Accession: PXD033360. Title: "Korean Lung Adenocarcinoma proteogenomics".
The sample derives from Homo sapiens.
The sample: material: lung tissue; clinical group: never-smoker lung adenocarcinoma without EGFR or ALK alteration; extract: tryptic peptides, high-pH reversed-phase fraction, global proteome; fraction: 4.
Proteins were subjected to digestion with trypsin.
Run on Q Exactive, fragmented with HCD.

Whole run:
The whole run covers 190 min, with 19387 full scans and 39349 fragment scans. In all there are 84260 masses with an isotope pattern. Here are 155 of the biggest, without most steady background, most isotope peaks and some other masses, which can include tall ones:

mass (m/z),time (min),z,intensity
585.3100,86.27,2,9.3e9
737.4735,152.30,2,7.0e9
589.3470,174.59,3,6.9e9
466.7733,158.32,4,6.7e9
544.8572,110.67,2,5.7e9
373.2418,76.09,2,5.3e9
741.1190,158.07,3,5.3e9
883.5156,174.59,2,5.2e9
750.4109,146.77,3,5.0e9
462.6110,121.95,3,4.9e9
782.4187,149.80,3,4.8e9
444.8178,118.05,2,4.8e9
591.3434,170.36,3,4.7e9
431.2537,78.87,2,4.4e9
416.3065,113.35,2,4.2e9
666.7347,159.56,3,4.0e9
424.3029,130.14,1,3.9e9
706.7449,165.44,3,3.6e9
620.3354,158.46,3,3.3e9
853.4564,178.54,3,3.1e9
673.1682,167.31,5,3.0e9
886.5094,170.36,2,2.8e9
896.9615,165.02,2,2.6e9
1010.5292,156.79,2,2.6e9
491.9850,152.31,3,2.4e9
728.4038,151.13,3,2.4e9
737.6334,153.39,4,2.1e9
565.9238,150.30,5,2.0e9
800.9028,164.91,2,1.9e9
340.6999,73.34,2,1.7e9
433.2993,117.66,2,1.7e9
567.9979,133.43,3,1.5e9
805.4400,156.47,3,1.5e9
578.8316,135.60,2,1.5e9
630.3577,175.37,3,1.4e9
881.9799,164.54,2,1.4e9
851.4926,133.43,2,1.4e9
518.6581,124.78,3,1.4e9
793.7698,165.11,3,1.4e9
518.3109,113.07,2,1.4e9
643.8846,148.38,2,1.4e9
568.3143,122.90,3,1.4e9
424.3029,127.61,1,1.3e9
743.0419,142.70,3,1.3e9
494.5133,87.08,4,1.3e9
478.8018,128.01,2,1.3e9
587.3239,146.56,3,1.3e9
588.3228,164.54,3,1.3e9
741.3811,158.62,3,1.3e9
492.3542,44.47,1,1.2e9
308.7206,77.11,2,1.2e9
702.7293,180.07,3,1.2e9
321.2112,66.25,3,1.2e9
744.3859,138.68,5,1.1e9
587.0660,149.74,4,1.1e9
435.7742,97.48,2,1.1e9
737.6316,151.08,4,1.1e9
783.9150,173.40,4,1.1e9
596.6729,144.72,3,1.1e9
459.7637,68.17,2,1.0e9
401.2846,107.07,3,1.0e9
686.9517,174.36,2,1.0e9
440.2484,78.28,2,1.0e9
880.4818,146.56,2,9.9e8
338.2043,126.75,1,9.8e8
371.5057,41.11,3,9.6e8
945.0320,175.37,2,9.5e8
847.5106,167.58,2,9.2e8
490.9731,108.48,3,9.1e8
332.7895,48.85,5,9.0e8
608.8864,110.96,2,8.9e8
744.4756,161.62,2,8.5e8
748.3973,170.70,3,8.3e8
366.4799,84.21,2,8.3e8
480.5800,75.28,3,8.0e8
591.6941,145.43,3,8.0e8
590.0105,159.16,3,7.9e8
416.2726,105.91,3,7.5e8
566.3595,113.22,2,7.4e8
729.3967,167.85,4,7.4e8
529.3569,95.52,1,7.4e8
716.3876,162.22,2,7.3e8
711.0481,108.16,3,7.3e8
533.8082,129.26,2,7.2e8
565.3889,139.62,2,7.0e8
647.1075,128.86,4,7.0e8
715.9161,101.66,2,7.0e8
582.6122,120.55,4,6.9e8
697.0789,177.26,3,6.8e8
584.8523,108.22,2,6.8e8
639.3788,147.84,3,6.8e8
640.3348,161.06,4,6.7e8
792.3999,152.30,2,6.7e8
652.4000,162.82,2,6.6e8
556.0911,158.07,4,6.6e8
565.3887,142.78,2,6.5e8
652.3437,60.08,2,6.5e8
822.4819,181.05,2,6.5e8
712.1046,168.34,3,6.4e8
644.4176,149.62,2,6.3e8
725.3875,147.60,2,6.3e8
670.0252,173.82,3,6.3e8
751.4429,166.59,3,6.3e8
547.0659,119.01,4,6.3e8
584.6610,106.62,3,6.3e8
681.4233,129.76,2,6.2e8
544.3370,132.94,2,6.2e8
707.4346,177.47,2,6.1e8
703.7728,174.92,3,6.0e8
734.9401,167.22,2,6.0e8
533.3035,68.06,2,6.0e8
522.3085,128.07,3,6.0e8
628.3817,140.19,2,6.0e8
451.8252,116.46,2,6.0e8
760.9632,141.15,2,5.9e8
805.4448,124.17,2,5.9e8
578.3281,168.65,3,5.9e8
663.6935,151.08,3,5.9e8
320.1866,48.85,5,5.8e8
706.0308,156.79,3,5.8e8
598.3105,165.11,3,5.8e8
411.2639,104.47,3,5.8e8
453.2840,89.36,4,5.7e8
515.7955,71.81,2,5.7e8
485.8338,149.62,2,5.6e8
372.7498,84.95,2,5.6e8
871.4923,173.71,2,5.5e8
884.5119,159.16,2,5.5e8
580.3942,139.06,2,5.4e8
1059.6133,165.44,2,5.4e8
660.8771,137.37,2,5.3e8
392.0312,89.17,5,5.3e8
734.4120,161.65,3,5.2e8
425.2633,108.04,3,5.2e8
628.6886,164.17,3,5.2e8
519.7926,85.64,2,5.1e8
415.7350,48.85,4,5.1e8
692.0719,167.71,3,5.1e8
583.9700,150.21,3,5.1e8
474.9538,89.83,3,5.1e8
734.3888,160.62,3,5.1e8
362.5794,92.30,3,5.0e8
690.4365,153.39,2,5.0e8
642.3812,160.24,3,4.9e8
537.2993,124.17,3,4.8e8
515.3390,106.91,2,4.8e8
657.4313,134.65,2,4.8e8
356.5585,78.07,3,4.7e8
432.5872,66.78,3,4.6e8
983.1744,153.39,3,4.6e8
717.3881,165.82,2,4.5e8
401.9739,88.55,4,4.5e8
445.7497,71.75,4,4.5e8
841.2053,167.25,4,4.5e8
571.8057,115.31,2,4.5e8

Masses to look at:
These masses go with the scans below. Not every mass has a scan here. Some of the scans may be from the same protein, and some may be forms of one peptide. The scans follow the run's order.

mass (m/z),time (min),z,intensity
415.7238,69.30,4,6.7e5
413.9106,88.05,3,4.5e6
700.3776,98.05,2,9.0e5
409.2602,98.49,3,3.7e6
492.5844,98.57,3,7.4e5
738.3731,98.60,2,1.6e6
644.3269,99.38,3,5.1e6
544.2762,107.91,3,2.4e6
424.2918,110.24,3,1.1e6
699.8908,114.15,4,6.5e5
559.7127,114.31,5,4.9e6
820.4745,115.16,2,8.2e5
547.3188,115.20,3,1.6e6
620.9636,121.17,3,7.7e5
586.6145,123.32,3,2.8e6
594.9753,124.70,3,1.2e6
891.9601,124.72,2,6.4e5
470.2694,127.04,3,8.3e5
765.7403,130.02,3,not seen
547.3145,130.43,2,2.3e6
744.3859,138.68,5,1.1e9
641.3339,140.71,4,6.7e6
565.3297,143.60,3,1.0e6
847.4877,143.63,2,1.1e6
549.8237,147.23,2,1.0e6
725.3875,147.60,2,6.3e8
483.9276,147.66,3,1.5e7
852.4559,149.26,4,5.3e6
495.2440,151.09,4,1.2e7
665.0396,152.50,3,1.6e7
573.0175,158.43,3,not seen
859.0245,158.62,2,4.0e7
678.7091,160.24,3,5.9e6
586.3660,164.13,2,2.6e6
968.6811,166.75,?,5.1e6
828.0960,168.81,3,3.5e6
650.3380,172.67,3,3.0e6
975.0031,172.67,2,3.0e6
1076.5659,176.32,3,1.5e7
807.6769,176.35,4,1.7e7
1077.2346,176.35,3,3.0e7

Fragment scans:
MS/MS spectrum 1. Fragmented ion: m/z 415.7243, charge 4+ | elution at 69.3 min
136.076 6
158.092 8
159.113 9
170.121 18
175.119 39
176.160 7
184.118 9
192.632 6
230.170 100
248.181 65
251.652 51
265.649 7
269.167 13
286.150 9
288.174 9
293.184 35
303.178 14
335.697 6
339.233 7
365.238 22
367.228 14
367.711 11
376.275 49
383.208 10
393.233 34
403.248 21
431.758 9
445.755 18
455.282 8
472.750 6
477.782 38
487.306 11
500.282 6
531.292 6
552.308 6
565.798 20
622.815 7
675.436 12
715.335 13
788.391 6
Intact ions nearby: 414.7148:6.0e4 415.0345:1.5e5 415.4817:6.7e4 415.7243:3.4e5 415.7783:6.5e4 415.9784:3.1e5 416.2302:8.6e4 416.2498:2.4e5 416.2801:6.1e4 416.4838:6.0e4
Peptide: [+229.1629]-YHSVRQEDLQR - 99%
Ions assigned:
| m/z | ion |
|---|---|
| 136.076 | Y immonium |
| 158.092 | y1-17 |
| 175.119 | y1 |
| 230.170 | tag ion |
| 265.649 | b2(2+) |
| 286.150 | y2-17 |
| 303.178 | y2 |
| 365.238 | a1 |
| 393.233 | b1 |
| 472.750 | y7(2+) |
| 531.292 | y4 |
| 565.798 | y9(2+) |
| 622.815 | b8(2+) |
| 788.391 | y6 |

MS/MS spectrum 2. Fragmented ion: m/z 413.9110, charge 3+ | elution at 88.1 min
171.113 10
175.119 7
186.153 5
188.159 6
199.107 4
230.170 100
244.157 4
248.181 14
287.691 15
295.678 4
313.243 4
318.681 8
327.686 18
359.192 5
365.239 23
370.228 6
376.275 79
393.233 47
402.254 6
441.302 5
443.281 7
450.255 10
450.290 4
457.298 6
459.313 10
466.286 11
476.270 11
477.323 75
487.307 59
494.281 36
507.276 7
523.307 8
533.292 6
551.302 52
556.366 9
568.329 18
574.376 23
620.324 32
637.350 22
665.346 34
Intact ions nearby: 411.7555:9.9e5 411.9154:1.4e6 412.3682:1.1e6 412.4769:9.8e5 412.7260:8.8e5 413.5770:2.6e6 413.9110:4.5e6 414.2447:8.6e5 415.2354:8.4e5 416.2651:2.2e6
Peptide: [+229.1629]-YTGNPTK[+229.1629] with an M+1 precursor - 99%
Ions assigned:
| m/z | ion |
|---|---|
| 171.113 | internal PT-28 |
| 199.107 | internal PT |
| 230.170 | tag ion |
| 287.691 | y3(2+) |
| 365.239 | a1 |
| 376.275 | y1 |
| 393.233 | b1 |
| 459.313 | y2-18 |
| 466.286 | a2 |
| 476.270 | b2-18 |
| 477.323 | y2 |
| 494.281 | b2 |
| 523.307 | a3 |
| 533.292 | b3-18 |
| 551.302 | b3 |
| 556.366 | y3-18 |
| 574.376 | y3 |
| 637.350 | a4 |
| 665.346 | b4 |

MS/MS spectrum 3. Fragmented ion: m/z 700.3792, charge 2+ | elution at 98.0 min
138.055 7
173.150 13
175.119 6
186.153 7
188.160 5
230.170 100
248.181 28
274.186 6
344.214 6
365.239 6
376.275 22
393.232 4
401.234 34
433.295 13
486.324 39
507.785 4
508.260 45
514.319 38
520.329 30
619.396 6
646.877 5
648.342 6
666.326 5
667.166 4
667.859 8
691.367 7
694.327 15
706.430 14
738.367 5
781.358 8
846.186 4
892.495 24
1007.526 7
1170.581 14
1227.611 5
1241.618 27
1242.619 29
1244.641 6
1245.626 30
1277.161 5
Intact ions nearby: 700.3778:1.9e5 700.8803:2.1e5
Peptide: [+229.1629]-YDGESVSGK[+229.1629] - 99%
Ions assigned:
| m/z | ion |
|---|---|
| 230.170 | tag ion |
| 365.239 | a1 |
| 376.275 | y1 |
| 393.232 | b1 |
| 433.295 | y2 |
| 508.260 | b2 |
| 520.329 | y3 |
| 619.396 | y4 |
| 666.326 | a4 |
| 691.367 | parent-18(2+) |
| 694.327 | b4 |
| 706.430 | y5 |
| 781.358 | b5 |
| 892.495 | y7 |
| 1007.526 | y8 |

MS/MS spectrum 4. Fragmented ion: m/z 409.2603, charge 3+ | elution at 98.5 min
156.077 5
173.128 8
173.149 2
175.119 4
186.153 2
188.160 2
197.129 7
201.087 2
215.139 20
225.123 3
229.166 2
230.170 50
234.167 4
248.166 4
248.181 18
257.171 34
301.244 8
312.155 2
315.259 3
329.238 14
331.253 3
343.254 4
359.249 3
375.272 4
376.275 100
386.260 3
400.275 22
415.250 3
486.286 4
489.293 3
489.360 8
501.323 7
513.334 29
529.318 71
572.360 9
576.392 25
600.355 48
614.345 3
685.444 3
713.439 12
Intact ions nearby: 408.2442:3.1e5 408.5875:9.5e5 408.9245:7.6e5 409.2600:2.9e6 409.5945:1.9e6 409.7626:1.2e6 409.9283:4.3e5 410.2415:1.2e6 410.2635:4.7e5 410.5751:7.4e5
Peptide: [+229.1629]-VAEALHK[+229.1629] - 99%
Ions assigned:
| m/z | ion |
|---|---|
| 201.087 | internal AE |
| 230.170 | tag ion |
| 257.171 | y2(2+) |
| 301.244 | a1 |
| 329.238 | b1 |
| 359.249 | y1-17 |
| 376.275 | y1 |
| 400.275 | b2 |
| 501.323 | a3 |
| 513.334 | y2 |
| 529.318 | b3 |
| 572.360 | a4 |
| 600.355 | b4 |
| 685.444 | a5 |
| 713.439 | b5 |

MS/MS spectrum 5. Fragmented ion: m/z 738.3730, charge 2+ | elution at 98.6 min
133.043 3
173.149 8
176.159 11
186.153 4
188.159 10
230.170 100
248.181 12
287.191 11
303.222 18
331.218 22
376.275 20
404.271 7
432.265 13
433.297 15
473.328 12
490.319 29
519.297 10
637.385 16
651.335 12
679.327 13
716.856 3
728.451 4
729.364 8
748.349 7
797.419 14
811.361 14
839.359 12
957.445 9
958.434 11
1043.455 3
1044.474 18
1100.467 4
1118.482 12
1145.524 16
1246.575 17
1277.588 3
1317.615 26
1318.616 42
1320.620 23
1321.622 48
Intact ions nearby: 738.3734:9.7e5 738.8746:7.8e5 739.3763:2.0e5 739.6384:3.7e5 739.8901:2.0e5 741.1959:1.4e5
Peptide: [+229.1629]-TTSC[+57.0215]C[+57.0215]FGGK[+229.1629] - 99%
Ions assigned:
| m/z | ion |
|---|---|
| 133.043 | C(cam) immonium |
| 230.170 | tag ion |
| 303.222 | a1 |
| 331.218 | b1 |
| 376.275 | y1 |
| 404.271 | a2 |
| 432.265 | b2 |
| 433.297 | y2 |
| 490.319 | y3 |
| 519.297 | b3 |
| 637.385 | y4 |
| 651.335 | a4 |
| 679.327 | b4 |
| 729.364 | parent-18(2+) |
| 797.419 | y5 |
| 811.361 | a5 |
| 839.359 | b5 |
| 957.445 | y6 |
| 1043.455 | b7 |
| 1044.474 | y7 |
| 1100.467 | b8 |
| 1145.524 | y8 |

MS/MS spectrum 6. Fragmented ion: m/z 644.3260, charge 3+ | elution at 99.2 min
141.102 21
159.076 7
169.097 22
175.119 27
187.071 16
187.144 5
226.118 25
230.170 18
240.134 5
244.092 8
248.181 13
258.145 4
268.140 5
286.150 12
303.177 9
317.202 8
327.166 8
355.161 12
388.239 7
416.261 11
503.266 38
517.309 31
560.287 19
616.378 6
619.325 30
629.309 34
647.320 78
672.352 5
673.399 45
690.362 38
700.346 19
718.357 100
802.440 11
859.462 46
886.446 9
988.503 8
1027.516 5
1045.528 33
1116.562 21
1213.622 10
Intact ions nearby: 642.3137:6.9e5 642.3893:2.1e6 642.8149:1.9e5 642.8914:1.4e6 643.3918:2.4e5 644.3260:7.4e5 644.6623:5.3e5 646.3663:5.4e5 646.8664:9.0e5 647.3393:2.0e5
Peptide: [+229.1629]-SADGSAPAGEGEGVTLQR - 99%
Ions assigned:
| m/z | ion |
|---|---|
| 141.102 | internal AP-28 |
| 159.076 | internal SA |
| 169.097 | internal AP |
| 175.119 | y1 |
| 187.071 | internal AD |
| 226.118 | internal PAG |
| 230.170 | tag ion |
| 240.134 | internal APA |
| 244.092 | internal ADG |
| 258.145 | internal GVT |
| 286.150 | y2-17 |
| 303.177 | y2 |
| 317.202 | b1 |
| 327.166 | internal SAPA |
| 355.161 | internal PAGE |
| 388.239 | b2 |
| 416.261 | y3 |
| 503.266 | b3 |
| 517.309 | y4 |
| 560.287 | b4 |
| 616.378 | y5 |
| 619.325 | a5 |
| 629.309 | b5-18 |
| 647.320 | b5 |
| 673.399 | y6 |
| 690.362 | a6 |
| 700.346 | b6-18 |
| 718.357 | b6 |
| 802.440 | y7 |
| 859.462 | y8 |
| 886.446 | b8 |
| 988.503 | y9 |
| 1027.516 | y10-18 |
| 1045.528 | y10 |
| 1116.562 | y11 |
| 1213.622 | y12 |

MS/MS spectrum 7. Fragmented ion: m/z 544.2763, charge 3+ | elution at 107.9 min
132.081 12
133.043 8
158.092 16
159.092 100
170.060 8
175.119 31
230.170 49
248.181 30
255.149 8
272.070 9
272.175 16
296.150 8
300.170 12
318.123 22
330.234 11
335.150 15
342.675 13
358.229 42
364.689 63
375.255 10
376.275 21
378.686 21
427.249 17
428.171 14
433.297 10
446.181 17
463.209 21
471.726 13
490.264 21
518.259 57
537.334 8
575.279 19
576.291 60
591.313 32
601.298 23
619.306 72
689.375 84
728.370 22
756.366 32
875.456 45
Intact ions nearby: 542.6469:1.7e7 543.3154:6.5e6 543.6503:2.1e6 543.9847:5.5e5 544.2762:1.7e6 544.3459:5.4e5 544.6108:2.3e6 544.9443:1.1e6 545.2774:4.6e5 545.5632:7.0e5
Peptide: [+229.1629]-QC[+57.0215]THWLIQC[+57.0215]R - 99%
Ions assigned:
| m/z | ion |
|---|---|
| 133.043 | C(cam) immonium |
| 158.092 | y1-17 |
| 159.092 | W immonium |
| 175.119 | y1 |
| 230.170 | tag ion |
| 272.175 | internal WL-28 |
| 300.170 | internal WL |
| 318.123 | y2-17 |
| 330.234 | a1 |
| 335.150 | y2 |
| 358.229 | b1 |
| 378.686 | b4(2+) |
| 446.181 | y3-17 |
| 463.209 | y3 |
| 471.726 | b5(2+) |
| 490.264 | a2 |
| 518.259 | b2 |
| 576.291 | y4 |
| 591.313 | a3 |
| 601.298 | b3-18 |
| 619.306 | b3 |
| 689.375 | y5 |
| 728.370 | a4 |
| 756.366 | b4 |
| 875.456 | y6 |

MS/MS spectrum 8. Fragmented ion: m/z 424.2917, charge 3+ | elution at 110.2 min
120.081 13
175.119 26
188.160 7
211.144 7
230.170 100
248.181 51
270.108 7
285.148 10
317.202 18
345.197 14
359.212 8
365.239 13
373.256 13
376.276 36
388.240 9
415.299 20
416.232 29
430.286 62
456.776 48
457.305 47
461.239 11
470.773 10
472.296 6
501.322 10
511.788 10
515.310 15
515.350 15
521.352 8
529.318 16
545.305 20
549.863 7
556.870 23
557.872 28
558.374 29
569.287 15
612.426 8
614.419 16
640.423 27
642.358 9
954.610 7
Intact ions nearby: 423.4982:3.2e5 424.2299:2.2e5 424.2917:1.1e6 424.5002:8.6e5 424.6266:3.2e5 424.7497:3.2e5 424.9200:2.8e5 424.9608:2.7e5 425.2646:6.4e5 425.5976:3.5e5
Peptide: [+229.1629]-SLPLVRK[+229.1629] - 99%
Ions assigned:
| m/z | ion |
|---|---|
| 230.170 | tag ion |
| 317.202 | b1 |
| 376.276 | y1 |
| 430.286 | b2 |
| 515.350 | y2-17 |
| 612.426 | a4 |
| 614.419 | y3-17 |
| 640.423 | b4 |

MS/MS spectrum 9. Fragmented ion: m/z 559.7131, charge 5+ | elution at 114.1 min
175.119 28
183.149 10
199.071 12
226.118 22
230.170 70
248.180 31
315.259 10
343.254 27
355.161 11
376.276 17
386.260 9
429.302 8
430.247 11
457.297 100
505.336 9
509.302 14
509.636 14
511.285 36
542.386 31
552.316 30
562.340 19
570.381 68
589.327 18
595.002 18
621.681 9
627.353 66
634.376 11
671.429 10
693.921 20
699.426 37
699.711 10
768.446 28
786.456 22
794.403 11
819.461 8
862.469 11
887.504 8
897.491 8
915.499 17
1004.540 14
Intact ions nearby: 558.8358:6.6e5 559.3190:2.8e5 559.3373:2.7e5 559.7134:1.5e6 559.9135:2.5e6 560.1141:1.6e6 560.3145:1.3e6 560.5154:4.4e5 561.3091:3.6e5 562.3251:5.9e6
Peptide: [+229.1629]-INLESEPQEFK[+229.1629]PIGTAHNRR - 99%
Ions assigned:
| m/z | ion |
|---|---|
| 175.119 | y1 |
| 226.118 | internal PQ |
| 230.170 | tag ion |
| 315.259 | a1 |
| 343.254 | b1 |
| 355.161 | internal EPQ |
| 429.302 | a2 |
| 457.297 | b2 |
| 505.336 | internal FK[+229.1629] |
| 509.302 | y11(3+) |
| 509.636 | y11(3+)+i |
| 511.285 | y9(2+) |
| 542.386 | a3 |
| 552.316 | y12(3+) |
| 570.381 | b3 |
| 595.002 | y13(3+) |
| 627.353 | y14(3+) |
| 634.376 | internal EFK[+229.1629] |
| 671.429 | a4 |
| 699.426 | b4 |
| 768.446 | b5-18 |
| 786.456 | b5 |
| 794.403 | y7-17 |
| 819.461 | y12-17(2+) |
| 887.504 | a6 |
| 897.491 | b6-18 |
| 915.499 | b6 |
| 1004.540 | y9-17 |

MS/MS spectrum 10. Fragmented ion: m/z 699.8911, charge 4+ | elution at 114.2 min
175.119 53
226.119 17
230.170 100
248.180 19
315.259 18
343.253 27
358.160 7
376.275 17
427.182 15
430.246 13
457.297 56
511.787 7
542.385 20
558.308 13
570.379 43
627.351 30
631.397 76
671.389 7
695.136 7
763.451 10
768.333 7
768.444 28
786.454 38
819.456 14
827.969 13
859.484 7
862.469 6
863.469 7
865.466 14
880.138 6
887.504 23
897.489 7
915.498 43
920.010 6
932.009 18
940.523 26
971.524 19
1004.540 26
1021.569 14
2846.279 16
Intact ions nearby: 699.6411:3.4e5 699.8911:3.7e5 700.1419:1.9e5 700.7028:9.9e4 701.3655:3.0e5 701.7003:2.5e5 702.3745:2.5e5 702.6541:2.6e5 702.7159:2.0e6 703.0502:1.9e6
Peptide: [+229.1629]-INLESEPQEFK[+229.1629]PIGTAHNRR with an M+2 precursor - 90%
Ions assigned:
| m/z | ion |
|---|---|
| 175.119 | y1 |
| 226.119 | internal PQ |
| 230.170 | tag ion |
| 315.259 | a1 |
| 343.253 | b1 |
| 457.297 | b2 |
| 542.385 | a3 |
| 570.379 | b3 |
| 627.351 | y14(3+) |
| 695.136 | parent-17(4+) |
| 763.451 | y11(2+) |
| 768.444 | b5-18 |
| 786.454 | b5 |
| 819.456 | y12-17(2+) |
| 827.969 | y12(2+) |
| 859.484 | internal PQEFK[+229.1629] |
| 887.504 | b11(2+) |
| 897.489 | b6-18 |
| 915.498 | b6 |
| 932.009 | y14-17(2+) |
| 940.523 | y14(2+) |
| 1004.540 | y9-17 |
| 1021.569 | y9 |

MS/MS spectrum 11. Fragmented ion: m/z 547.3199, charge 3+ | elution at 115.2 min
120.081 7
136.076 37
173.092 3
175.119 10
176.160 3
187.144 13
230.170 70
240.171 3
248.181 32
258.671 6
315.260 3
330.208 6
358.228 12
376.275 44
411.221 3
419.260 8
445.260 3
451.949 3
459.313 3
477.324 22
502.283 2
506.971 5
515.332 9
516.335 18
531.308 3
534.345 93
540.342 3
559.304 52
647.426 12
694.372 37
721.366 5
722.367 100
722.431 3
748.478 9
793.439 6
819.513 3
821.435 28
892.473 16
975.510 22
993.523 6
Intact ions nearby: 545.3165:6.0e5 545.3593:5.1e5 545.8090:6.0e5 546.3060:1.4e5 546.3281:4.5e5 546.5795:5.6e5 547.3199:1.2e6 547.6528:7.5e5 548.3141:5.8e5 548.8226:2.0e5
Peptide: [+229.1629]-QSGGYVATIGTK[+229.1629] - 99%
Ions assigned:
| m/z | ion |
|---|---|
| 136.076 | Y immonium |
| 173.092 | internal AT |
| 230.170 | tag ion |
| 258.671 | y3-18(2+) |
| 358.228 | b1 |
| 376.275 | y1 |
| 445.260 | b2 |
| 459.313 | y2-18 |
| 477.324 | y2 |
| 502.283 | b3 |
| 516.335 | y3-18 |
| 531.308 | a4 |
| 534.345 | y3 |
| 559.304 | b4 |
| 647.426 | y4 |
| 694.372 | a5 |
| 722.367 | b5 |
| 748.478 | y5 |
| 793.439 | a6 |
| 819.513 | y6 |
| 821.435 | b6 |
| 892.473 | b7 |
| 975.510 | b8-18 |
| 993.523 | b8 |

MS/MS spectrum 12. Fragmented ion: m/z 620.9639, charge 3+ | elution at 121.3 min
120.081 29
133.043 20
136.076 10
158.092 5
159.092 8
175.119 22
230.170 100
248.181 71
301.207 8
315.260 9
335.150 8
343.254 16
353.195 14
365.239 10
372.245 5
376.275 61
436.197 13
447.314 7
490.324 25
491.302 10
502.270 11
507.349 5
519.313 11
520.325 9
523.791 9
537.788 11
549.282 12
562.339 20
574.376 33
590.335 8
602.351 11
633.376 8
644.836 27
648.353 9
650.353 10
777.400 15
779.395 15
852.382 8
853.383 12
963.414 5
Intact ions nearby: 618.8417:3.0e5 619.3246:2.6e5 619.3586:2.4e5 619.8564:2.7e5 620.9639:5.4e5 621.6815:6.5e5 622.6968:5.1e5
Peptide: [+229.1629]-LFC[+57.0215]ETC[+57.0215]DRLTC[+57.0215]R with an M+1 precursor - 99%
Ions assigned:
| m/z | ion |
|---|---|
| 120.081 | F immonium |
| 133.043 | C(cam) immonium |
| 158.092 | y1-17 |
| 175.119 | y1 |
| 230.170 | tag ion |
| 315.260 | a1 |
| 335.150 | y2 |
| 343.254 | b1 |
| 353.195 | y5(2+) |
| 436.197 | y3 |
| 490.324 | b2 |
| 549.282 | y4 |
| 650.353 | b3 |
| 779.395 | b4 |
| 963.414 | y7-17 |

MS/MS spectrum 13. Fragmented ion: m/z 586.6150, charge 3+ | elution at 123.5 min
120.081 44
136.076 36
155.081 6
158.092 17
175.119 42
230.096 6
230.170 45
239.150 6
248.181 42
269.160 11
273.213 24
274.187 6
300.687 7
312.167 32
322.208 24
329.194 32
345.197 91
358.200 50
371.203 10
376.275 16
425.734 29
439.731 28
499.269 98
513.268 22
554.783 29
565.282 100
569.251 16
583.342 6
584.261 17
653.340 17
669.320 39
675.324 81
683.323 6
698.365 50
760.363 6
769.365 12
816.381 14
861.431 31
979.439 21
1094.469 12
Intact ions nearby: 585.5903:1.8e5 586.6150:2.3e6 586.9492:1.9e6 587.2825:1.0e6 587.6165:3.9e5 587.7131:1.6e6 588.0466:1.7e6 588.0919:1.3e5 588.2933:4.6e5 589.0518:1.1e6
Peptide: [+229.1629]-DVRDYFM[+15.9949]PC[+57.0215]PGR - 99%
Ions assigned:
| m/z | ion |
|---|---|
| 120.081 | F immonium |
| 136.076 | Y immonium |
| 155.081 | internal PG |
| 158.092 | y1-17 |
| 175.119 | y1 |
| 230.170 | tag ion |
| 300.687 | b3(2+) |
| 312.167 | y3-17 |
| 329.194 | y3 |
| 345.197 | b1 |
| 358.200 | b4(2+) |
| 371.203 | internal VRD |
| 439.731 | b5(2+) |
| 513.268 | b6(2+) |
| 565.282 | parent-64(3+) |
| 569.251 | y5-17 |
| 583.342 | b3-17 |
| 698.365 | b4-17 |
| 816.381 | y7-64 |
| 861.431 | b5-17 |
| 979.439 | y8-64 |
| 1094.469 | y9-64 |

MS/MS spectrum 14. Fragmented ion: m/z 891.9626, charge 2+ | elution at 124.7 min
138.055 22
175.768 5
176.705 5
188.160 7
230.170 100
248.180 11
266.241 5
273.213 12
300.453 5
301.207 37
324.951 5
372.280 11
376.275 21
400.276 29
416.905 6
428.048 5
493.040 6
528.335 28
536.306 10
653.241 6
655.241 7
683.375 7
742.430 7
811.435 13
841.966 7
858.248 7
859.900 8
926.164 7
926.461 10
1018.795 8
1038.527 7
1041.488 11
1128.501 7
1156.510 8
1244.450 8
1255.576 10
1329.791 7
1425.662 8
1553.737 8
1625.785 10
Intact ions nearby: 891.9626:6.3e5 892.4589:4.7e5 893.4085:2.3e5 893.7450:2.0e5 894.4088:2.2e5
Peptide: [+229.1629]-AVQVDDDQFC[+57.0215]K[+229.1629] - 99%
Ions assigned:
| m/z | ion |
|---|---|
| 230.170 | tag ion |
| 273.213 | a1 |
| 301.207 | b1 |
| 372.280 | a2 |
| 376.275 | y1 |
| 400.276 | b2 |
| 528.335 | b3 |
| 536.306 | y2 |
| 683.375 | y3 |
| 742.430 | b5 |
| 811.435 | y4 |
| 926.461 | y5 |
| 1041.488 | y6 |
| 1156.510 | y7 |
| 1255.576 | y8 |

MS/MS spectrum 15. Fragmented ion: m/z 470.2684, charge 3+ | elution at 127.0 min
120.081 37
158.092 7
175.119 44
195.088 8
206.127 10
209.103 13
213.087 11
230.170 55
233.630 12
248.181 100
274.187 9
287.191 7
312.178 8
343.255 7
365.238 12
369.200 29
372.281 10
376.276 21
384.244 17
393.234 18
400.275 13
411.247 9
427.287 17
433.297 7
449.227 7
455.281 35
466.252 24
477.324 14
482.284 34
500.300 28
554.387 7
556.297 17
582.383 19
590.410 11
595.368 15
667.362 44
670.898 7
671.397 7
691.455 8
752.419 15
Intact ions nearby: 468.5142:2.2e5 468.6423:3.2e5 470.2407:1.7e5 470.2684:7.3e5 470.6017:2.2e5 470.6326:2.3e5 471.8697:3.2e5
Peptide: [+229.1629]-PGAPDFLAHVR - 99%
Ions assigned:
| m/z | ion |
|---|---|
| 120.081 | F immonium |
| 158.092 | y1-17 |
| 175.119 | y1 |
| 206.127 | y3(2+) |
| 230.170 | tag ion |
| 274.187 | y2 |
| 384.244 | b2 |
| 393.234 | y3-18 |
| 411.247 | y3 |
| 427.287 | a3 |
| 455.281 | b3 |
| 482.284 | y4 |
| 595.368 | y5 |
| 667.362 | b5 |

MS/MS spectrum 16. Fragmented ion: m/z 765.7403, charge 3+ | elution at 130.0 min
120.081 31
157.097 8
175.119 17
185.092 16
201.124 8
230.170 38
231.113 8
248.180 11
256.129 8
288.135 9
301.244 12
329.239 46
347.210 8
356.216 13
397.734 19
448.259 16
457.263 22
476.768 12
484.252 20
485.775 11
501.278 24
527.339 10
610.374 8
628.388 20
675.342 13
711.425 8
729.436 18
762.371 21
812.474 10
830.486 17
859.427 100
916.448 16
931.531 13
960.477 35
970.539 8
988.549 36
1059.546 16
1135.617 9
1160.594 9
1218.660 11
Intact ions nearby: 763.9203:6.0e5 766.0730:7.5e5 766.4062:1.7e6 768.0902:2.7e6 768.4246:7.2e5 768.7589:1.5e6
Peptide: [+229.1629]-VPTTTTTGFTVTPSSSPGTAR - 99%
Ions assigned:
| m/z | ion |
|---|---|
| 120.081 | F immonium |
| 157.097 | internal PS-28 |
| 175.119 | y1 |
| 185.092 | internal PS |
| 201.124 | internal TV |
| 230.170 | tag ion |
| 256.129 | internal PGT |
| 301.244 | a1 |
| 329.239 | b1 |
| 484.252 | y5-17 |
| 501.278 | y5 |
| 527.339 | b3 |
| 610.374 | b4-18 |
| 628.388 | b4 |
| 675.342 | y7 |
| 711.425 | b5-18 |
| 729.436 | b5 |
| 762.371 | y8 |
| 812.474 | b6-18 |
| 830.486 | b6 |
| 859.427 | y9 |
| 931.531 | b7 |
| 960.477 | y10 |
| 970.539 | b8-18 |
| 988.549 | b8 |
| 1059.546 | y11 |
| 1135.617 | b9 |
| 1160.594 | y12 |
| 1218.660 | b10-18 |

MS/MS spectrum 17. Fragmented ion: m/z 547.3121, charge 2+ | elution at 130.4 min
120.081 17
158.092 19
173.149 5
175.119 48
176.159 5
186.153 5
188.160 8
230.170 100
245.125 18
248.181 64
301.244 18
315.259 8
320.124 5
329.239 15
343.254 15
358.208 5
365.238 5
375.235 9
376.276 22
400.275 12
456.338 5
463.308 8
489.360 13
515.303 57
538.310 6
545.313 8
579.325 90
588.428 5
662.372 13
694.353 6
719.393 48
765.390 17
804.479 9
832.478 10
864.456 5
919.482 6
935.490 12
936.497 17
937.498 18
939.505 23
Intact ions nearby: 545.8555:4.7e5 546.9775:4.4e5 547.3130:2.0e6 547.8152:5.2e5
Peptide: [+229.1629]-VADFGLSR - 95%
Ions assigned:
| m/z | ion |
|---|---|
| 120.081 | F immonium |
| 158.092 | y1-17 |
| 175.119 | y1 |
| 230.170 | tag ion |
| 245.125 | y2-17 |
| 301.244 | a1 |
| 320.124 | internal DFG |
| 329.239 | b1 |
| 358.208 | y3-17 |
| 375.235 | y3 |
| 400.275 | b2 |
| 515.303 | b3 |
| 538.310 | parent-18(2+) |
| 579.325 | y5 |
| 662.372 | b4 |
| 694.353 | y6 |
| 719.393 | b5 |
| 765.390 | y7 |
| 804.479 | a6 |
| 832.478 | b6 |

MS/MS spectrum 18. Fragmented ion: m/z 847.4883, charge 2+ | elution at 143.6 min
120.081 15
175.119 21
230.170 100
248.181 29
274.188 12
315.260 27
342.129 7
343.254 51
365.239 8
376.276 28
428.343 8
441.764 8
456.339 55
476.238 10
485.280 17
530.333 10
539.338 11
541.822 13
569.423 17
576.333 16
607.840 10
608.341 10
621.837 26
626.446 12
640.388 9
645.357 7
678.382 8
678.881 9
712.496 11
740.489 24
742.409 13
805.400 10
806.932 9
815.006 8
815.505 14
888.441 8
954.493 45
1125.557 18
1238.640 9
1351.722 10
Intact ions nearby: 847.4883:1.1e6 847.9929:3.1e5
Peptide: [+229.1629]-ILIGNPGC[+57.0215]TYK[+229.1629] - 99%
Ions assigned:
| m/z | ion |
|---|---|
| 230.170 | tag ion |
| 315.260 | a1 |
| 343.254 | b1 |
| 376.276 | y1 |
| 428.343 | a2 |
| 456.339 | b2 |
| 539.338 | y2 |
| 569.423 | b3 |
| 626.446 | b4 |
| 640.388 | y3 |
| 712.496 | a5 |
| 740.489 | b5 |
| 954.493 | y6 |
| 1125.557 | y8 |
| 1238.640 | y9 |
| 1351.722 | y10 |

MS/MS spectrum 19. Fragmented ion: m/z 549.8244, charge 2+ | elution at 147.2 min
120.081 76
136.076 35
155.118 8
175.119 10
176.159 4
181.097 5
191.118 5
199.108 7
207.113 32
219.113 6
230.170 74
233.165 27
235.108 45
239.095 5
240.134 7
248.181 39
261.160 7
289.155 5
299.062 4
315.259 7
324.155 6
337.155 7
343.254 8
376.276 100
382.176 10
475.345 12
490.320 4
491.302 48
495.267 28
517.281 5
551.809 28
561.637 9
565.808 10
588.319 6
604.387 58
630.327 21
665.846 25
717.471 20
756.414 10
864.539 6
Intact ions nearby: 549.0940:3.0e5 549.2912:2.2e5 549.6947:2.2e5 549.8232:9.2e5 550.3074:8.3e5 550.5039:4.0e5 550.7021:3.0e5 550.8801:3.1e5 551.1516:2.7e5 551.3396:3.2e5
Peptide: YAFLLDK[+229.1629] - 99%
Ions assigned:
| m/z | ion |
|---|---|
| 120.081 | F immonium |
| 136.076 | Y immonium |
| 191.118 | internal AF-28 |
| 207.113 | a2 |
| 219.113 | internal AF |
| 230.170 | tag ion |
| 233.165 | internal FL-28 |
| 235.108 | b2 |
| 261.160 | internal FL |
| 376.276 | y1 |
| 382.176 | b3 |
| 491.302 | y2 |
| 604.387 | y3 |
| 717.471 | y4 |
| 864.539 | y5 |

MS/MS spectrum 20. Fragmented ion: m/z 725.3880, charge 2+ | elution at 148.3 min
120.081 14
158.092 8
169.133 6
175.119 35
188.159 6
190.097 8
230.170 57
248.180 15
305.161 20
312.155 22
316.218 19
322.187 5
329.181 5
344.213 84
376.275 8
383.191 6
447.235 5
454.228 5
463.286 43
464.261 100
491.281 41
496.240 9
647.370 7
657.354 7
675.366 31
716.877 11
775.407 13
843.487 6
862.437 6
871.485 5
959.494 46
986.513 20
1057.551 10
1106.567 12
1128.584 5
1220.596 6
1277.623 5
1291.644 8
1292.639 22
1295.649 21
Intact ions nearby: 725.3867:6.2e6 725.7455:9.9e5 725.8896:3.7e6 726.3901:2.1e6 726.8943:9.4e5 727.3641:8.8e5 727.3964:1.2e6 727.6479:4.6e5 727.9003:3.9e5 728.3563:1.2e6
Peptide: [+229.1629]-NFPSPVDAAFR - 99%
Ions assigned:
| m/z | ion |
|---|---|
| 120.081 | F immonium |
| 158.092 | y1-17 |
| 175.119 | y1 |
| 230.170 | tag ion |
| 305.161 | y2-17 |
| 312.155 | internal PVD |
| 316.218 | a1 |
| 322.187 | y2 |
| 344.213 | b1 |
| 383.191 | internal PVDA |
| 447.235 | y4-17 |
| 454.228 | internal PVDAA |
| 463.286 | a2 |
| 464.261 | y4 |
| 491.281 | b2 |
| 496.240 | internal PSPVD |
| 647.370 | a4 |
| 657.354 | b4-18 |
| 675.366 | b4 |
| 716.877 | parent-17(2+) |
| 775.407 | y7 |
| 843.487 | a6 |
| 862.437 | y8 |
| 871.485 | b6 |
| 959.494 | y9 |
| 986.513 | b7 |
| 1057.551 | b8 |
| 1106.567 | y10 |
| 1128.584 | b9 |

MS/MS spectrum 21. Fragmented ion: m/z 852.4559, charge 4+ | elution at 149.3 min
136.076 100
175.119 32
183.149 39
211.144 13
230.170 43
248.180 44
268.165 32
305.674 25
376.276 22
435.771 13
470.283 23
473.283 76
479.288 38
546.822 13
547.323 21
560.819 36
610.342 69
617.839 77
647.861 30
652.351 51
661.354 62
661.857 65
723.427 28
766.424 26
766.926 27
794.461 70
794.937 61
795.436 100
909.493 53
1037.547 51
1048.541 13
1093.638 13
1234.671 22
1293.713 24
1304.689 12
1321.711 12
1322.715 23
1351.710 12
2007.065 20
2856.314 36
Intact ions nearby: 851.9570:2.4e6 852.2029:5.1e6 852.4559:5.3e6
Peptide: [+229.1629]-RQVVSASYNSPIGLYSTSNIQDALHGQLR with an M+3 precursor - 99%
Ions assigned:
| m/z | ion |
|---|---|
| 136.076 | Y immonium |
| 175.119 | y1 |
| 183.149 | internal PI-28 |
| 211.144 | internal PI |
| 230.170 | tag ion |
| 268.165 | internal PIG |
| 305.674 | y5(2+) |
| 435.771 | b6(2+) |
| 470.283 | b7-18(2+) |
| 473.283 | y4 |
| 479.288 | b7(2+) |
| 560.819 | b8(2+) |
| 610.342 | y5 |
| 617.839 | b9(2+) |
| 652.351 | b10-18(2+) |
| 661.354 | b10(2+) |
| 661.857 | b10(2+)+i |
| 723.427 | y6 |
| 766.424 | b12(2+) |
| 766.926 | b12(2+)+i |
| 794.461 | y7 |
| 794.937 | b13(2+) |
| 795.436 | b13(2+)+i |
| 909.493 | y8 |
| 1037.547 | y9 |
| 1234.671 | b9 |
| 1293.713 | a10 |
| 1304.689 | b10-17 |
| 1321.711 | b10 |
| 1322.715 | b10+i |
| 1351.710 | y12 |

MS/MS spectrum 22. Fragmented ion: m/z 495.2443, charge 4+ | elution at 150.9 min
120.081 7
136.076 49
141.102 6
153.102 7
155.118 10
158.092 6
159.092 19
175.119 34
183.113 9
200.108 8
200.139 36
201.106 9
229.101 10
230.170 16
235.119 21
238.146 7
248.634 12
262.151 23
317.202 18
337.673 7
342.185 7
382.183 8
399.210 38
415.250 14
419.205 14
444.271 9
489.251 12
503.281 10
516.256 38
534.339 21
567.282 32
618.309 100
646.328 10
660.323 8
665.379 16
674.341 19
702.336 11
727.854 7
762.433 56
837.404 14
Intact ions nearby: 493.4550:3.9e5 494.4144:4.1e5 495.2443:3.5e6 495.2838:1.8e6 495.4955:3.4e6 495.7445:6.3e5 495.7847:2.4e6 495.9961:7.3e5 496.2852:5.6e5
Peptide: [+229.1629]-SWDPFRDWYPHSR - 99%
Ions assigned:
| m/z | ion |
|---|---|
| 120.081 | F immonium |
| 136.076 | Y immonium |
| 158.092 | y1-17 |
| 159.092 | W immonium |
| 175.119 | y1 |
| 200.108 | y3(2+) |
| 230.170 | tag ion |
| 235.119 | internal PH |
| 248.634 | y4(2+) |
| 262.151 | y2 |
| 317.202 | b1 |
| 382.183 | y3-17 |
| 399.210 | y3 |
| 419.205 | internal FRD |
| 503.281 | b2 |
| 516.256 | internal DPFR |
| 567.282 | b7(2+) |
| 618.309 | b3 |
| 660.323 | b8(2+) |
| 702.336 | internal PFRDW |

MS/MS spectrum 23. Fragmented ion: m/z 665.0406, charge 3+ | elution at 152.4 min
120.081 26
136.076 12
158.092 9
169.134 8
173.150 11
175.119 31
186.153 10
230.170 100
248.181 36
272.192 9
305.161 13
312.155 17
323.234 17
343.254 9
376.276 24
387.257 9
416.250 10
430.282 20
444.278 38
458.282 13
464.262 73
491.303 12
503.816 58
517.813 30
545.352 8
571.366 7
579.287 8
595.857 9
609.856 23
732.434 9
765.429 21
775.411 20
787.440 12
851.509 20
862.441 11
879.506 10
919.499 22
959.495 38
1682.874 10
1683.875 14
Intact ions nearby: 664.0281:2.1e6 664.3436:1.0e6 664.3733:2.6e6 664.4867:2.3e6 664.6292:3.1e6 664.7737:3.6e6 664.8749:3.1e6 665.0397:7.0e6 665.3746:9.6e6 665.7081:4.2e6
Compared with scan 20, this peptide measures about 543.34 Da heavier. Recurring here: scan 20's y1, y4, y7, y8 and y9.
Peptide: [+229.1629]-WK[+229.1629]NFPSPVDAAFR - 99%
Ions assigned:
| m/z | ion |
|---|---|
| 120.081 | F immonium |
| 158.092 | y1-17 |
| 175.119 | y1 |
| 230.170 | tag ion |
| 305.161 | y2-17 |
| 312.155 | internal PVD |
| 387.257 | b2(2+) |
| 416.250 | b1 |
| 444.278 | b3(2+) |
| 464.262 | y4 |
| 517.813 | b4(2+) |
| 579.287 | y5 |
| 609.856 | b6(2+) |
| 765.429 | b9(2+) |
| 775.411 | y7 |
| 862.441 | y8 |
| 959.495 | y9 |

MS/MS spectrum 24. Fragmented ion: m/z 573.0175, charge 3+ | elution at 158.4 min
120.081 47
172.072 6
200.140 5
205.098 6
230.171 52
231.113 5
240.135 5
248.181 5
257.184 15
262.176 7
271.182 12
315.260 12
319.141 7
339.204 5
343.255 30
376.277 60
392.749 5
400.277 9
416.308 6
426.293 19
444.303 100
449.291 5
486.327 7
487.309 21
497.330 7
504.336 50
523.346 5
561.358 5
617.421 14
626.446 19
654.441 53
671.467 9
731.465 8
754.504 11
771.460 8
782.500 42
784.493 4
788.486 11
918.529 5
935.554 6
Peptide: [+229.1629]-LTPLQFGNLQK[+229.1629] - 99%
Ions assigned:
| m/z | ion |
|---|---|
| 120.081 | F immonium |
| 172.072 | internal GN |
| 205.098 | internal FG |
| 230.171 | tag ion |
| 315.260 | a1 |
| 319.141 | internal FGN |
| 339.204 | internal PLQ |
| 343.255 | b1 |
| 376.277 | y1 |
| 416.308 | a2 |
| 426.293 | b2-18 |
| 444.303 | b2 |
| 486.327 | y2-18 |
| 487.309 | y2-17 |
| 504.336 | y2 |
| 523.346 | b3-18 |
| 617.421 | y3 |
| 626.446 | a4 |
| 654.441 | b4 |
| 731.465 | y4 |
| 754.504 | a5 |
| 771.460 | y5-17 |
| 782.500 | b5 |
| 788.486 | y5 |
| 918.529 | y6-17 |
| 935.554 | y6 |

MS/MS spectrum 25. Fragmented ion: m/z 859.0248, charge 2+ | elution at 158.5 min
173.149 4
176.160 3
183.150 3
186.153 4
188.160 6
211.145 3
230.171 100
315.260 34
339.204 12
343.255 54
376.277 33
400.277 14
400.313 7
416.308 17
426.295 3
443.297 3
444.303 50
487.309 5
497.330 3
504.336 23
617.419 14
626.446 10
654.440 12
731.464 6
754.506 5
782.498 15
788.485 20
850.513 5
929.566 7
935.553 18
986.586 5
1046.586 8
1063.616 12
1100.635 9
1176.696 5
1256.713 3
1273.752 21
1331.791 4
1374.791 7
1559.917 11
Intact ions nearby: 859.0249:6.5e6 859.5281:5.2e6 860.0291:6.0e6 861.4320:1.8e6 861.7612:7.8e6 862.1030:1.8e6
The same neutral mass as scan 24, at another charge and at about the same time. Recurring here: scan 24's b4, b5, y1, y2, y3, y4, y5 and y6.
Peptide: [+229.1629]-LTPLQFGNLQK[+229.1629] - 99%
Ions assigned:
| m/z | ion |
|---|---|
| 183.150 | internal PL-28 |
| 211.145 | internal PL |
| 230.171 | tag ion |
| 315.260 | a1 |
| 339.204 | internal PLQ |
| 343.255 | b1 |
| 376.277 | y1 |
| 416.308 | a2 |
| 426.295 | b2-18 |
| 444.303 | b2 |
| 487.309 | y2-17 |
| 504.336 | y2 |
| 617.419 | y3 |
| 626.446 | a4 |
| 654.440 | b4 |
| 731.464 | y4 |
| 754.506 | a5 |
| 782.498 | b5 |
| 788.485 | y5 |
| 850.513 | parent-17(2+) |
| 929.566 | b6 |
| 935.553 | y6 |
| 986.586 | b7 |
| 1046.586 | y7-17 |
| 1063.616 | y7 |
| 1100.635 | b8 |
| 1176.696 | y8 |
| 1256.713 | y9-17 |
| 1273.752 | y9 |
| 1374.791 | y10 |

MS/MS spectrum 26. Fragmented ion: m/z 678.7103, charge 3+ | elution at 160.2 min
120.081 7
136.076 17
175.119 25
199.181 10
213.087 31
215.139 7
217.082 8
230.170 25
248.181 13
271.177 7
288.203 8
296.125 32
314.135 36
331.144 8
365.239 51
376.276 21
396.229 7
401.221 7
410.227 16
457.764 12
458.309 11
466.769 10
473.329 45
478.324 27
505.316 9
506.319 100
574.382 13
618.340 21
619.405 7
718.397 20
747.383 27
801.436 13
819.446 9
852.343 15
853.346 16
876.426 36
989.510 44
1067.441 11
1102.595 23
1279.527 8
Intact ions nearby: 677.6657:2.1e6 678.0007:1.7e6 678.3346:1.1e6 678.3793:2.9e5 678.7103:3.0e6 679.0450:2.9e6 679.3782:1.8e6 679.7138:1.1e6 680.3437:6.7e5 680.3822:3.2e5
Peptide: [+229.1629]-YLPDTLLLEEC[+57.0215]GLLR - 99%
Ions assigned:
| m/z | ion |
|---|---|
| 136.076 | Y immonium |
| 175.119 | y1 |
| 213.087 | internal PD |
| 215.139 | internal TL |
| 217.082 | internal DT |
| 230.170 | tag ion |
| 271.177 | y2-17 |
| 288.203 | y2 |
| 296.125 | internal PDT-18 |
| 314.135 | internal PDT |
| 331.144 | internal C[+57.0215]GL |
| 365.239 | a1 |
| 458.309 | y4 |
| 478.324 | a2 |
| 506.319 | b2 |
| 618.340 | y5 |
| 718.397 | b4 |
| 747.383 | y6 |
| 801.436 | b5-18 |
| 819.446 | b5 |
| 876.426 | y7 |
| 989.510 | y8 |
| 1102.595 | y9 |

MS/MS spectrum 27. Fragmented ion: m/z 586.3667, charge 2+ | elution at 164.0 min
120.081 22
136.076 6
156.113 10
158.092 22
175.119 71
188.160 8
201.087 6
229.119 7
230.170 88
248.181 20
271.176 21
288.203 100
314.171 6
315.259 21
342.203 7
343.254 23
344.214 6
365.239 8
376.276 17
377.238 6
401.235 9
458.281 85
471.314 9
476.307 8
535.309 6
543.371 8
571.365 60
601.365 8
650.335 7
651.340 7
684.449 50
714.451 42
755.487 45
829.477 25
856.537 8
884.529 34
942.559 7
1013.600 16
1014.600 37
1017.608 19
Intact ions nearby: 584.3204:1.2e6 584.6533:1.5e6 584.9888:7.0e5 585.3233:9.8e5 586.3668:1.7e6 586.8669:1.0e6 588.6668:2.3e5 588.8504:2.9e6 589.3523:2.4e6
Peptide: [+229.1629]-IDIIAELR - 99%
Ions assigned:
| m/z | ion |
|---|---|
| 158.092 | y1-17 |
| 175.119 | y1 |
| 201.087 | internal AE |
| 229.119 | internal DI |
| 230.170 | tag ion |
| 271.176 | y2-17 |
| 288.203 | y2 |
| 314.171 | internal IAE |
| 315.259 | a1 |
| 342.203 | internal DII |
| 343.254 | b1 |
| 458.281 | b2 |
| 543.371 | a3 |
| 571.365 | b3 |
| 601.365 | y5 |
| 684.449 | b4 |
| 714.451 | y6 |
| 755.487 | b5 |
| 829.477 | y7 |
| 856.537 | a6 |
| 884.529 | b6 |

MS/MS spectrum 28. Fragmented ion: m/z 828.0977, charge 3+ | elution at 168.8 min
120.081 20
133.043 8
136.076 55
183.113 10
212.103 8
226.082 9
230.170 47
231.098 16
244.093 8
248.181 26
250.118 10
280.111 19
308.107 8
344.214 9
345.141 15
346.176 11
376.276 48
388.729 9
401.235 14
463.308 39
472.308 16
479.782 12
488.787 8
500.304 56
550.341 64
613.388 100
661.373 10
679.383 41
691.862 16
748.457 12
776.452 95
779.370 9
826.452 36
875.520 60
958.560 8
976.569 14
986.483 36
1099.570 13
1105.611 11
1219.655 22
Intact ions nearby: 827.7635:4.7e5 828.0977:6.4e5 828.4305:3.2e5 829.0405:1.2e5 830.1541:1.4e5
Peptide: [+229.1629]-NGVLYVTENYLC[+57.0215]FESSK[+229.1629] with an M+1 precursor - 99%
Ions assigned:
| m/z | ion |
|---|---|
| 120.081 | F immonium |
| 133.043 | C(cam) immonium |
| 136.076 | Y immonium |
| 226.082 | internal EN-18 |
| 230.170 | tag ion |
| 231.098 | internal TE |
| 244.093 | internal EN |
| 280.111 | internal C[+57.0215]F-28 |
| 308.107 | internal C[+57.0215]F |
| 344.214 | b1 |
| 345.141 | internal TEN |
| 376.276 | y1 |
| 401.235 | b2 |
| 463.308 | y2 |
| 472.308 | a3 |
| 500.304 | b3 |
| 550.341 | y3 |
| 613.388 | b4 |
| 661.373 | y4-18 |
| 679.383 | y4 |
| 748.457 | a5 |
| 776.452 | b5 |
| 826.452 | y5 |
| 875.520 | b6 |
| 958.560 | b7-18 |
| 976.569 | b7 |
| 986.483 | y6 |
| 1099.570 | y7 |
| 1105.611 | b8 |
| 1219.655 | b9 |

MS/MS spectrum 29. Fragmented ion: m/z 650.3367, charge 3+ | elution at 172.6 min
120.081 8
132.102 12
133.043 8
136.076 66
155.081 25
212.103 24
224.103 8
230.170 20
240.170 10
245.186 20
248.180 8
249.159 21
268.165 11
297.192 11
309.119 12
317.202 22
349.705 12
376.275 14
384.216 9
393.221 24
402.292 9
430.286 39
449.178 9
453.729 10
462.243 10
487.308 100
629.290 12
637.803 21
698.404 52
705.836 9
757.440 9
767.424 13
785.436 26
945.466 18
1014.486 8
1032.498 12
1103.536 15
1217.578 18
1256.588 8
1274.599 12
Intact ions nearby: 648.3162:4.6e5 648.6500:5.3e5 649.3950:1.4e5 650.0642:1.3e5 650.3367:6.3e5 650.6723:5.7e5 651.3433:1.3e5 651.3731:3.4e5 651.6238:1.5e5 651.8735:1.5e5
Peptide: [+229.1629]-SLGPNSC[+57.0215]SANGPGLYLI - 99%
Ions assigned:
| m/z | ion |
|---|---|
| 132.102 | y1 |
| 133.043 | C(cam) immonium |
| 136.076 | Y immonium |
| 155.081 | internal GP |
| 212.103 | internal PN |
| 230.170 | tag ion |
| 245.186 | y2 |
| 268.165 | internal LGP |
| 317.202 | b1 |
| 402.292 | a2 |
| 430.286 | b2 |
| 487.308 | b3 |
| 698.404 | b5 |
| 757.440 | a6 |
| 767.424 | b6-18 |
| 785.436 | b6 |
| 945.466 | b7 |
| 1014.486 | b8-18 |
| 1032.498 | b8 |
| 1103.536 | b9 |
| 1217.578 | b10 |
| 1256.588 | b11-18 |
| 1274.599 | b11 |

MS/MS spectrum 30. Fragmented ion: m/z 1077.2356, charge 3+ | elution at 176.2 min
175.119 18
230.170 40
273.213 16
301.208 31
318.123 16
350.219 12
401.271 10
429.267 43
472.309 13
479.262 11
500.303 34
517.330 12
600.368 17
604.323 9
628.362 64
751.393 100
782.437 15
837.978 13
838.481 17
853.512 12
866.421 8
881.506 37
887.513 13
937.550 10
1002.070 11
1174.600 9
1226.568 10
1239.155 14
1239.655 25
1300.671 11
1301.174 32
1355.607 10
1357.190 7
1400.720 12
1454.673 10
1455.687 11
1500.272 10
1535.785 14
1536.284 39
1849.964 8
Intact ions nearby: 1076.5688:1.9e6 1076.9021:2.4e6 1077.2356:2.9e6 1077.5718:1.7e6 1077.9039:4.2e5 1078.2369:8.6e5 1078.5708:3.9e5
Peptide: [+229.1629]-AQAQPGVPLRELGQVVEC[+57.0215]SLDFGLVC[+57.0215]R with an M+2 precursor - 99%
Ions assigned:
| m/z | ion |
|---|---|
| 175.119 | y1 |
| 230.170 | tag ion |
| 273.213 | a1 |
| 301.208 | b1 |
| 318.123 | y2-17 |
| 401.271 | a2 |
| 429.267 | b2 |
| 472.309 | a3 |
| 500.303 | b3 |
| 600.368 | a4 |
| 604.323 | y5 |
| 628.362 | b4 |
| 751.393 | y6 |
| 782.437 | b6 |
| 837.978 | b14(2+) |
| 838.481 | b14(2+)+i |
| 853.512 | a7 |
| 866.421 | y7 |
| 881.506 | b7 |
| 887.513 | b15(2+) |
| 1226.568 | y10 |
| 1239.155 | b21(2+) |
| 1239.655 | b21(2+)+i |
| 1300.671 | y23(2+) |
| 1301.174 | y23(2+)+i |
| 1355.607 | y11 |
| 1454.673 | y12 |
| 1455.687 | y12+i |

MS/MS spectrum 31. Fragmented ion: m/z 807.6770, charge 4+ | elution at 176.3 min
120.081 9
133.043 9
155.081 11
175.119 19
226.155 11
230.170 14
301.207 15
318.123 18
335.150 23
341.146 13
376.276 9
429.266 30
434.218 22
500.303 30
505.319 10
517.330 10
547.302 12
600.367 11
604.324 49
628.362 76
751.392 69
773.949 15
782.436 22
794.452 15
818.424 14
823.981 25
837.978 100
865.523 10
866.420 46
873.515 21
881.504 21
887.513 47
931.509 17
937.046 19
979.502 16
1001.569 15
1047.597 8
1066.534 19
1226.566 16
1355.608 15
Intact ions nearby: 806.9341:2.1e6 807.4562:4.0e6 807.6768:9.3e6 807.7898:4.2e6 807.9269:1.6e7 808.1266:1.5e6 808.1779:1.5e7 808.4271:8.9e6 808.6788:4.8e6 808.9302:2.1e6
Peptide: [+229.1629]-AQAQPGVPLRELGQVVEC[+57.0215]SLDFGLVC[+57.0215]R - 99%
Ions assigned:
| m/z | ion |
|---|---|
| 120.081 | F immonium |
| 133.043 | C(cam) immonium |
| 155.081 | internal PG |
| 175.119 | y1 |
| 230.170 | tag ion |
| 301.207 | b1 |
| 318.123 | y2-17 |
| 335.150 | y2 |
| 429.266 | b2 |
| 434.218 | y3 |
| 500.303 | b3 |
| 547.302 | y4 |
| 600.367 | a4 |
| 604.324 | y5 |
| 628.362 | b4 |
| 751.392 | y6 |
| 773.949 | b13(2+) |
| 782.436 | b6 |
| 837.978 | b14(2+) |
| 866.420 | y7 |
| 881.504 | b7 |
| 887.513 | b15(2+) |
| 937.046 | b16(2+) |
| 979.502 | y8 |
| 1001.569 | b17(2+) |
| 1066.534 | y9 |
| 1226.566 | y10 |
| 1355.608 | y11 |

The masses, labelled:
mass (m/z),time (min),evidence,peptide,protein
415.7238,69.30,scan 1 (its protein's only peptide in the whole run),[+229.1629]-YHSVRQEDLQR,ZFYVE27 (rests on one peptide)
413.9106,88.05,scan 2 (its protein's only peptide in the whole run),[+229.1629]-YTGNPTK[+229.1629] with an M+1 precursor,PCYOX1 (rests on one peptide)
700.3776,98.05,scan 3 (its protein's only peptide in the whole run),[+229.1629]-YDGESVSGK[+229.1629],VPS26A (rests on one peptide)
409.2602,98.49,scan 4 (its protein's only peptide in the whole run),[+229.1629]-VAEALHK[+229.1629],KIAA1191 (rests on one peptide)
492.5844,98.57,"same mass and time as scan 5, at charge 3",[+229.1629]-TTSC[+57.0215]C[+57.0215]FGGK[+229.1629],RGN
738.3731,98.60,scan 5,[+229.1629]-TTSC[+57.0215]C[+57.0215]FGGK[+229.1629],RGN
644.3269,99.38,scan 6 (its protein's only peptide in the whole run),[+229.1629]-SADGSAPAGEGEGVTLQR,SLC7A5 (rests on one peptide)
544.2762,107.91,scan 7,[+229.1629]-QC[+57.0215]THWLIQC[+57.0215]R,VAV1
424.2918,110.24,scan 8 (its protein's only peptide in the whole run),[+229.1629]-SLPLVRK[+229.1629],DYRK2 (or a close relative) (rests on one peptide)
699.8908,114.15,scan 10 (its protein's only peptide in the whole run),[+229.1629]-INLESEPQEFK[+229.1629]PIGTAHNRR with an M+2 precursor,PDLIM3 (or a close relative) (rests on one peptide)
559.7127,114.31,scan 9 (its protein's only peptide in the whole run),[+229.1629]-INLESEPQEFK[+229.1629]PIGTAHNRR,PDLIM3 (or a close relative) (rests on one peptide)
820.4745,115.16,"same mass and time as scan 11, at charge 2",[+229.1629]-QSGGYVATIGTK[+229.1629],RGN
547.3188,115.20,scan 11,[+229.1629]-QSGGYVATIGTK[+229.1629],RGN
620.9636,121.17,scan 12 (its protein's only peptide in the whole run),[+229.1629]-LFC[+57.0215]ETC[+57.0215]DRLTC[+57.0215]R with an M+1 precursor,TRIM33 (rests on one peptide)
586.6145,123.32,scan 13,[+229.1629]-DVRDYFM[+15.9949]PC[+57.0215]PGR,HPX
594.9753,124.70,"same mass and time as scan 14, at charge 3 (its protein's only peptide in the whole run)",[+229.1629]-AVQVDDDQFC[+57.0215]K[+229.1629],SIKE1 (rests on one peptide)
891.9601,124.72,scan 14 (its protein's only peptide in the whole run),[+229.1629]-AVQVDDDQFC[+57.0215]K[+229.1629],SIKE1 (rests on one peptide)
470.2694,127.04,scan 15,[+229.1629]-PGAPDFLAHVR,COMT
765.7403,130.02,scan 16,[+229.1629]-VPTTTTTGFTVTPSSSPGTAR,MUC5B
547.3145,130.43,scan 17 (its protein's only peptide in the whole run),[+229.1629]-VADFGLSR,LIMK2 (or a close relative) (rests on one peptide)
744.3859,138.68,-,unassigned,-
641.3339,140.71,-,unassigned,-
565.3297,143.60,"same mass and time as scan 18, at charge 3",[+229.1629]-ILIGNPGC[+57.0215]TYK[+229.1629],FTO
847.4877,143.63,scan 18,[+229.1629]-ILIGNPGC[+57.0215]TYK[+229.1629],FTO
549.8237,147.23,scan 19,YAFLLDK[+229.1629],VAV1
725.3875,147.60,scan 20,[+229.1629]-NFPSPVDAAFR,HPX
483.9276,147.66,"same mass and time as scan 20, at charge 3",[+229.1629]-NFPSPVDAAFR,HPX
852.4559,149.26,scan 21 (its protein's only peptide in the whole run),[+229.1629]-RQVVSASYNSPIGLYSTSNIQDALHGQLR with an M+3 precursor,PDLIM3 (or a close relative) (rests on one peptide)
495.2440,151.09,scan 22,[+229.1629]-SWDPFRDWYPHSR,HSPB1
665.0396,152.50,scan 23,[+229.1629]-WK[+229.1629]NFPSPVDAAFR,HPX
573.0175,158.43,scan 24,[+229.1629]-LTPLQFGNLQK[+229.1629],MUC5B
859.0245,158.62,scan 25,[+229.1629]-LTPLQFGNLQK[+229.1629],MUC5B
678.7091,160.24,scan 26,[+229.1629]-YLPDTLLLEEC[+57.0215]GLLR,COMT
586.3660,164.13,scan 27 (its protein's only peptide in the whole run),[+229.1629]-IDIIAELR,METTL5 (rests on one peptide)
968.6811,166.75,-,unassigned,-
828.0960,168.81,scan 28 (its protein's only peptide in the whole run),[+229.1629]-NGVLYVTENYLC[+57.0215]FESSK[+229.1629] with an M+1 precursor,GRAMD4 (rests on one peptide)
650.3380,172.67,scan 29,[+229.1629]-SLGPNSC[+57.0215]SANGPGLYLI,HPX
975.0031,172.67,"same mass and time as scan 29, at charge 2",[+229.1629]-SLGPNSC[+57.0215]SANGPGLYLI,HPX
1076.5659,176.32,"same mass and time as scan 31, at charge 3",[+229.1629]-AQAQPGVPLRELGQVVEC[+57.0215]SLDFGLVC[+57.0215]R,MUC5B
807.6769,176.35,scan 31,[+229.1629]-AQAQPGVPLRELGQVVEC[+57.0215]SLDFGLVC[+57.0215]R,MUC5B
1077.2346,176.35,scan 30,[+229.1629]-AQAQPGVPLRELGQVVEC[+57.0215]SLDFGLVC[+57.0215]R with an M+2 precursor,MUC5B

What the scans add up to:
- Scans 5 and 11: 2 peptides of Regucalcin (RGN, Q15493). These scans cover residues 65-76 and 245-253 of its 299 residues.
- Scans 7 and 19: 2 peptides of Proto-oncogene vav (VAV1, P15498). These scans cover residues 6-15 and 423-429 of its 845 residues.
- Scans 9, 10 and 21: 2 peptides of Isoform 2 of PDZ and LIM domain protein 3 (PDLIM3, Q53GG5-2). These scans cover residues 103-122 and 136-164 of its 316 residues. Each could also come from a close relative.
- Scans 13, 20, 23 and 29: 4 peptides of Hemopexin (HPX, P02790). These scans cover residues 90-102, 223-234 and 412-428 of its 462 residues.
- Scans 15 and 26: 2 peptides of Catechol O-methyltransferase (COMT, P21964). These scans cover residues 197-211 and 224-234 of its 271 residues.
- Scans 16, 24, 25, 30 and 31: 3 peptides of Mucin-5B (MUC5B, Q9HC84). These scans cover residues 226-236, 2362-2388 and 3865-3885 of its 5762 residues.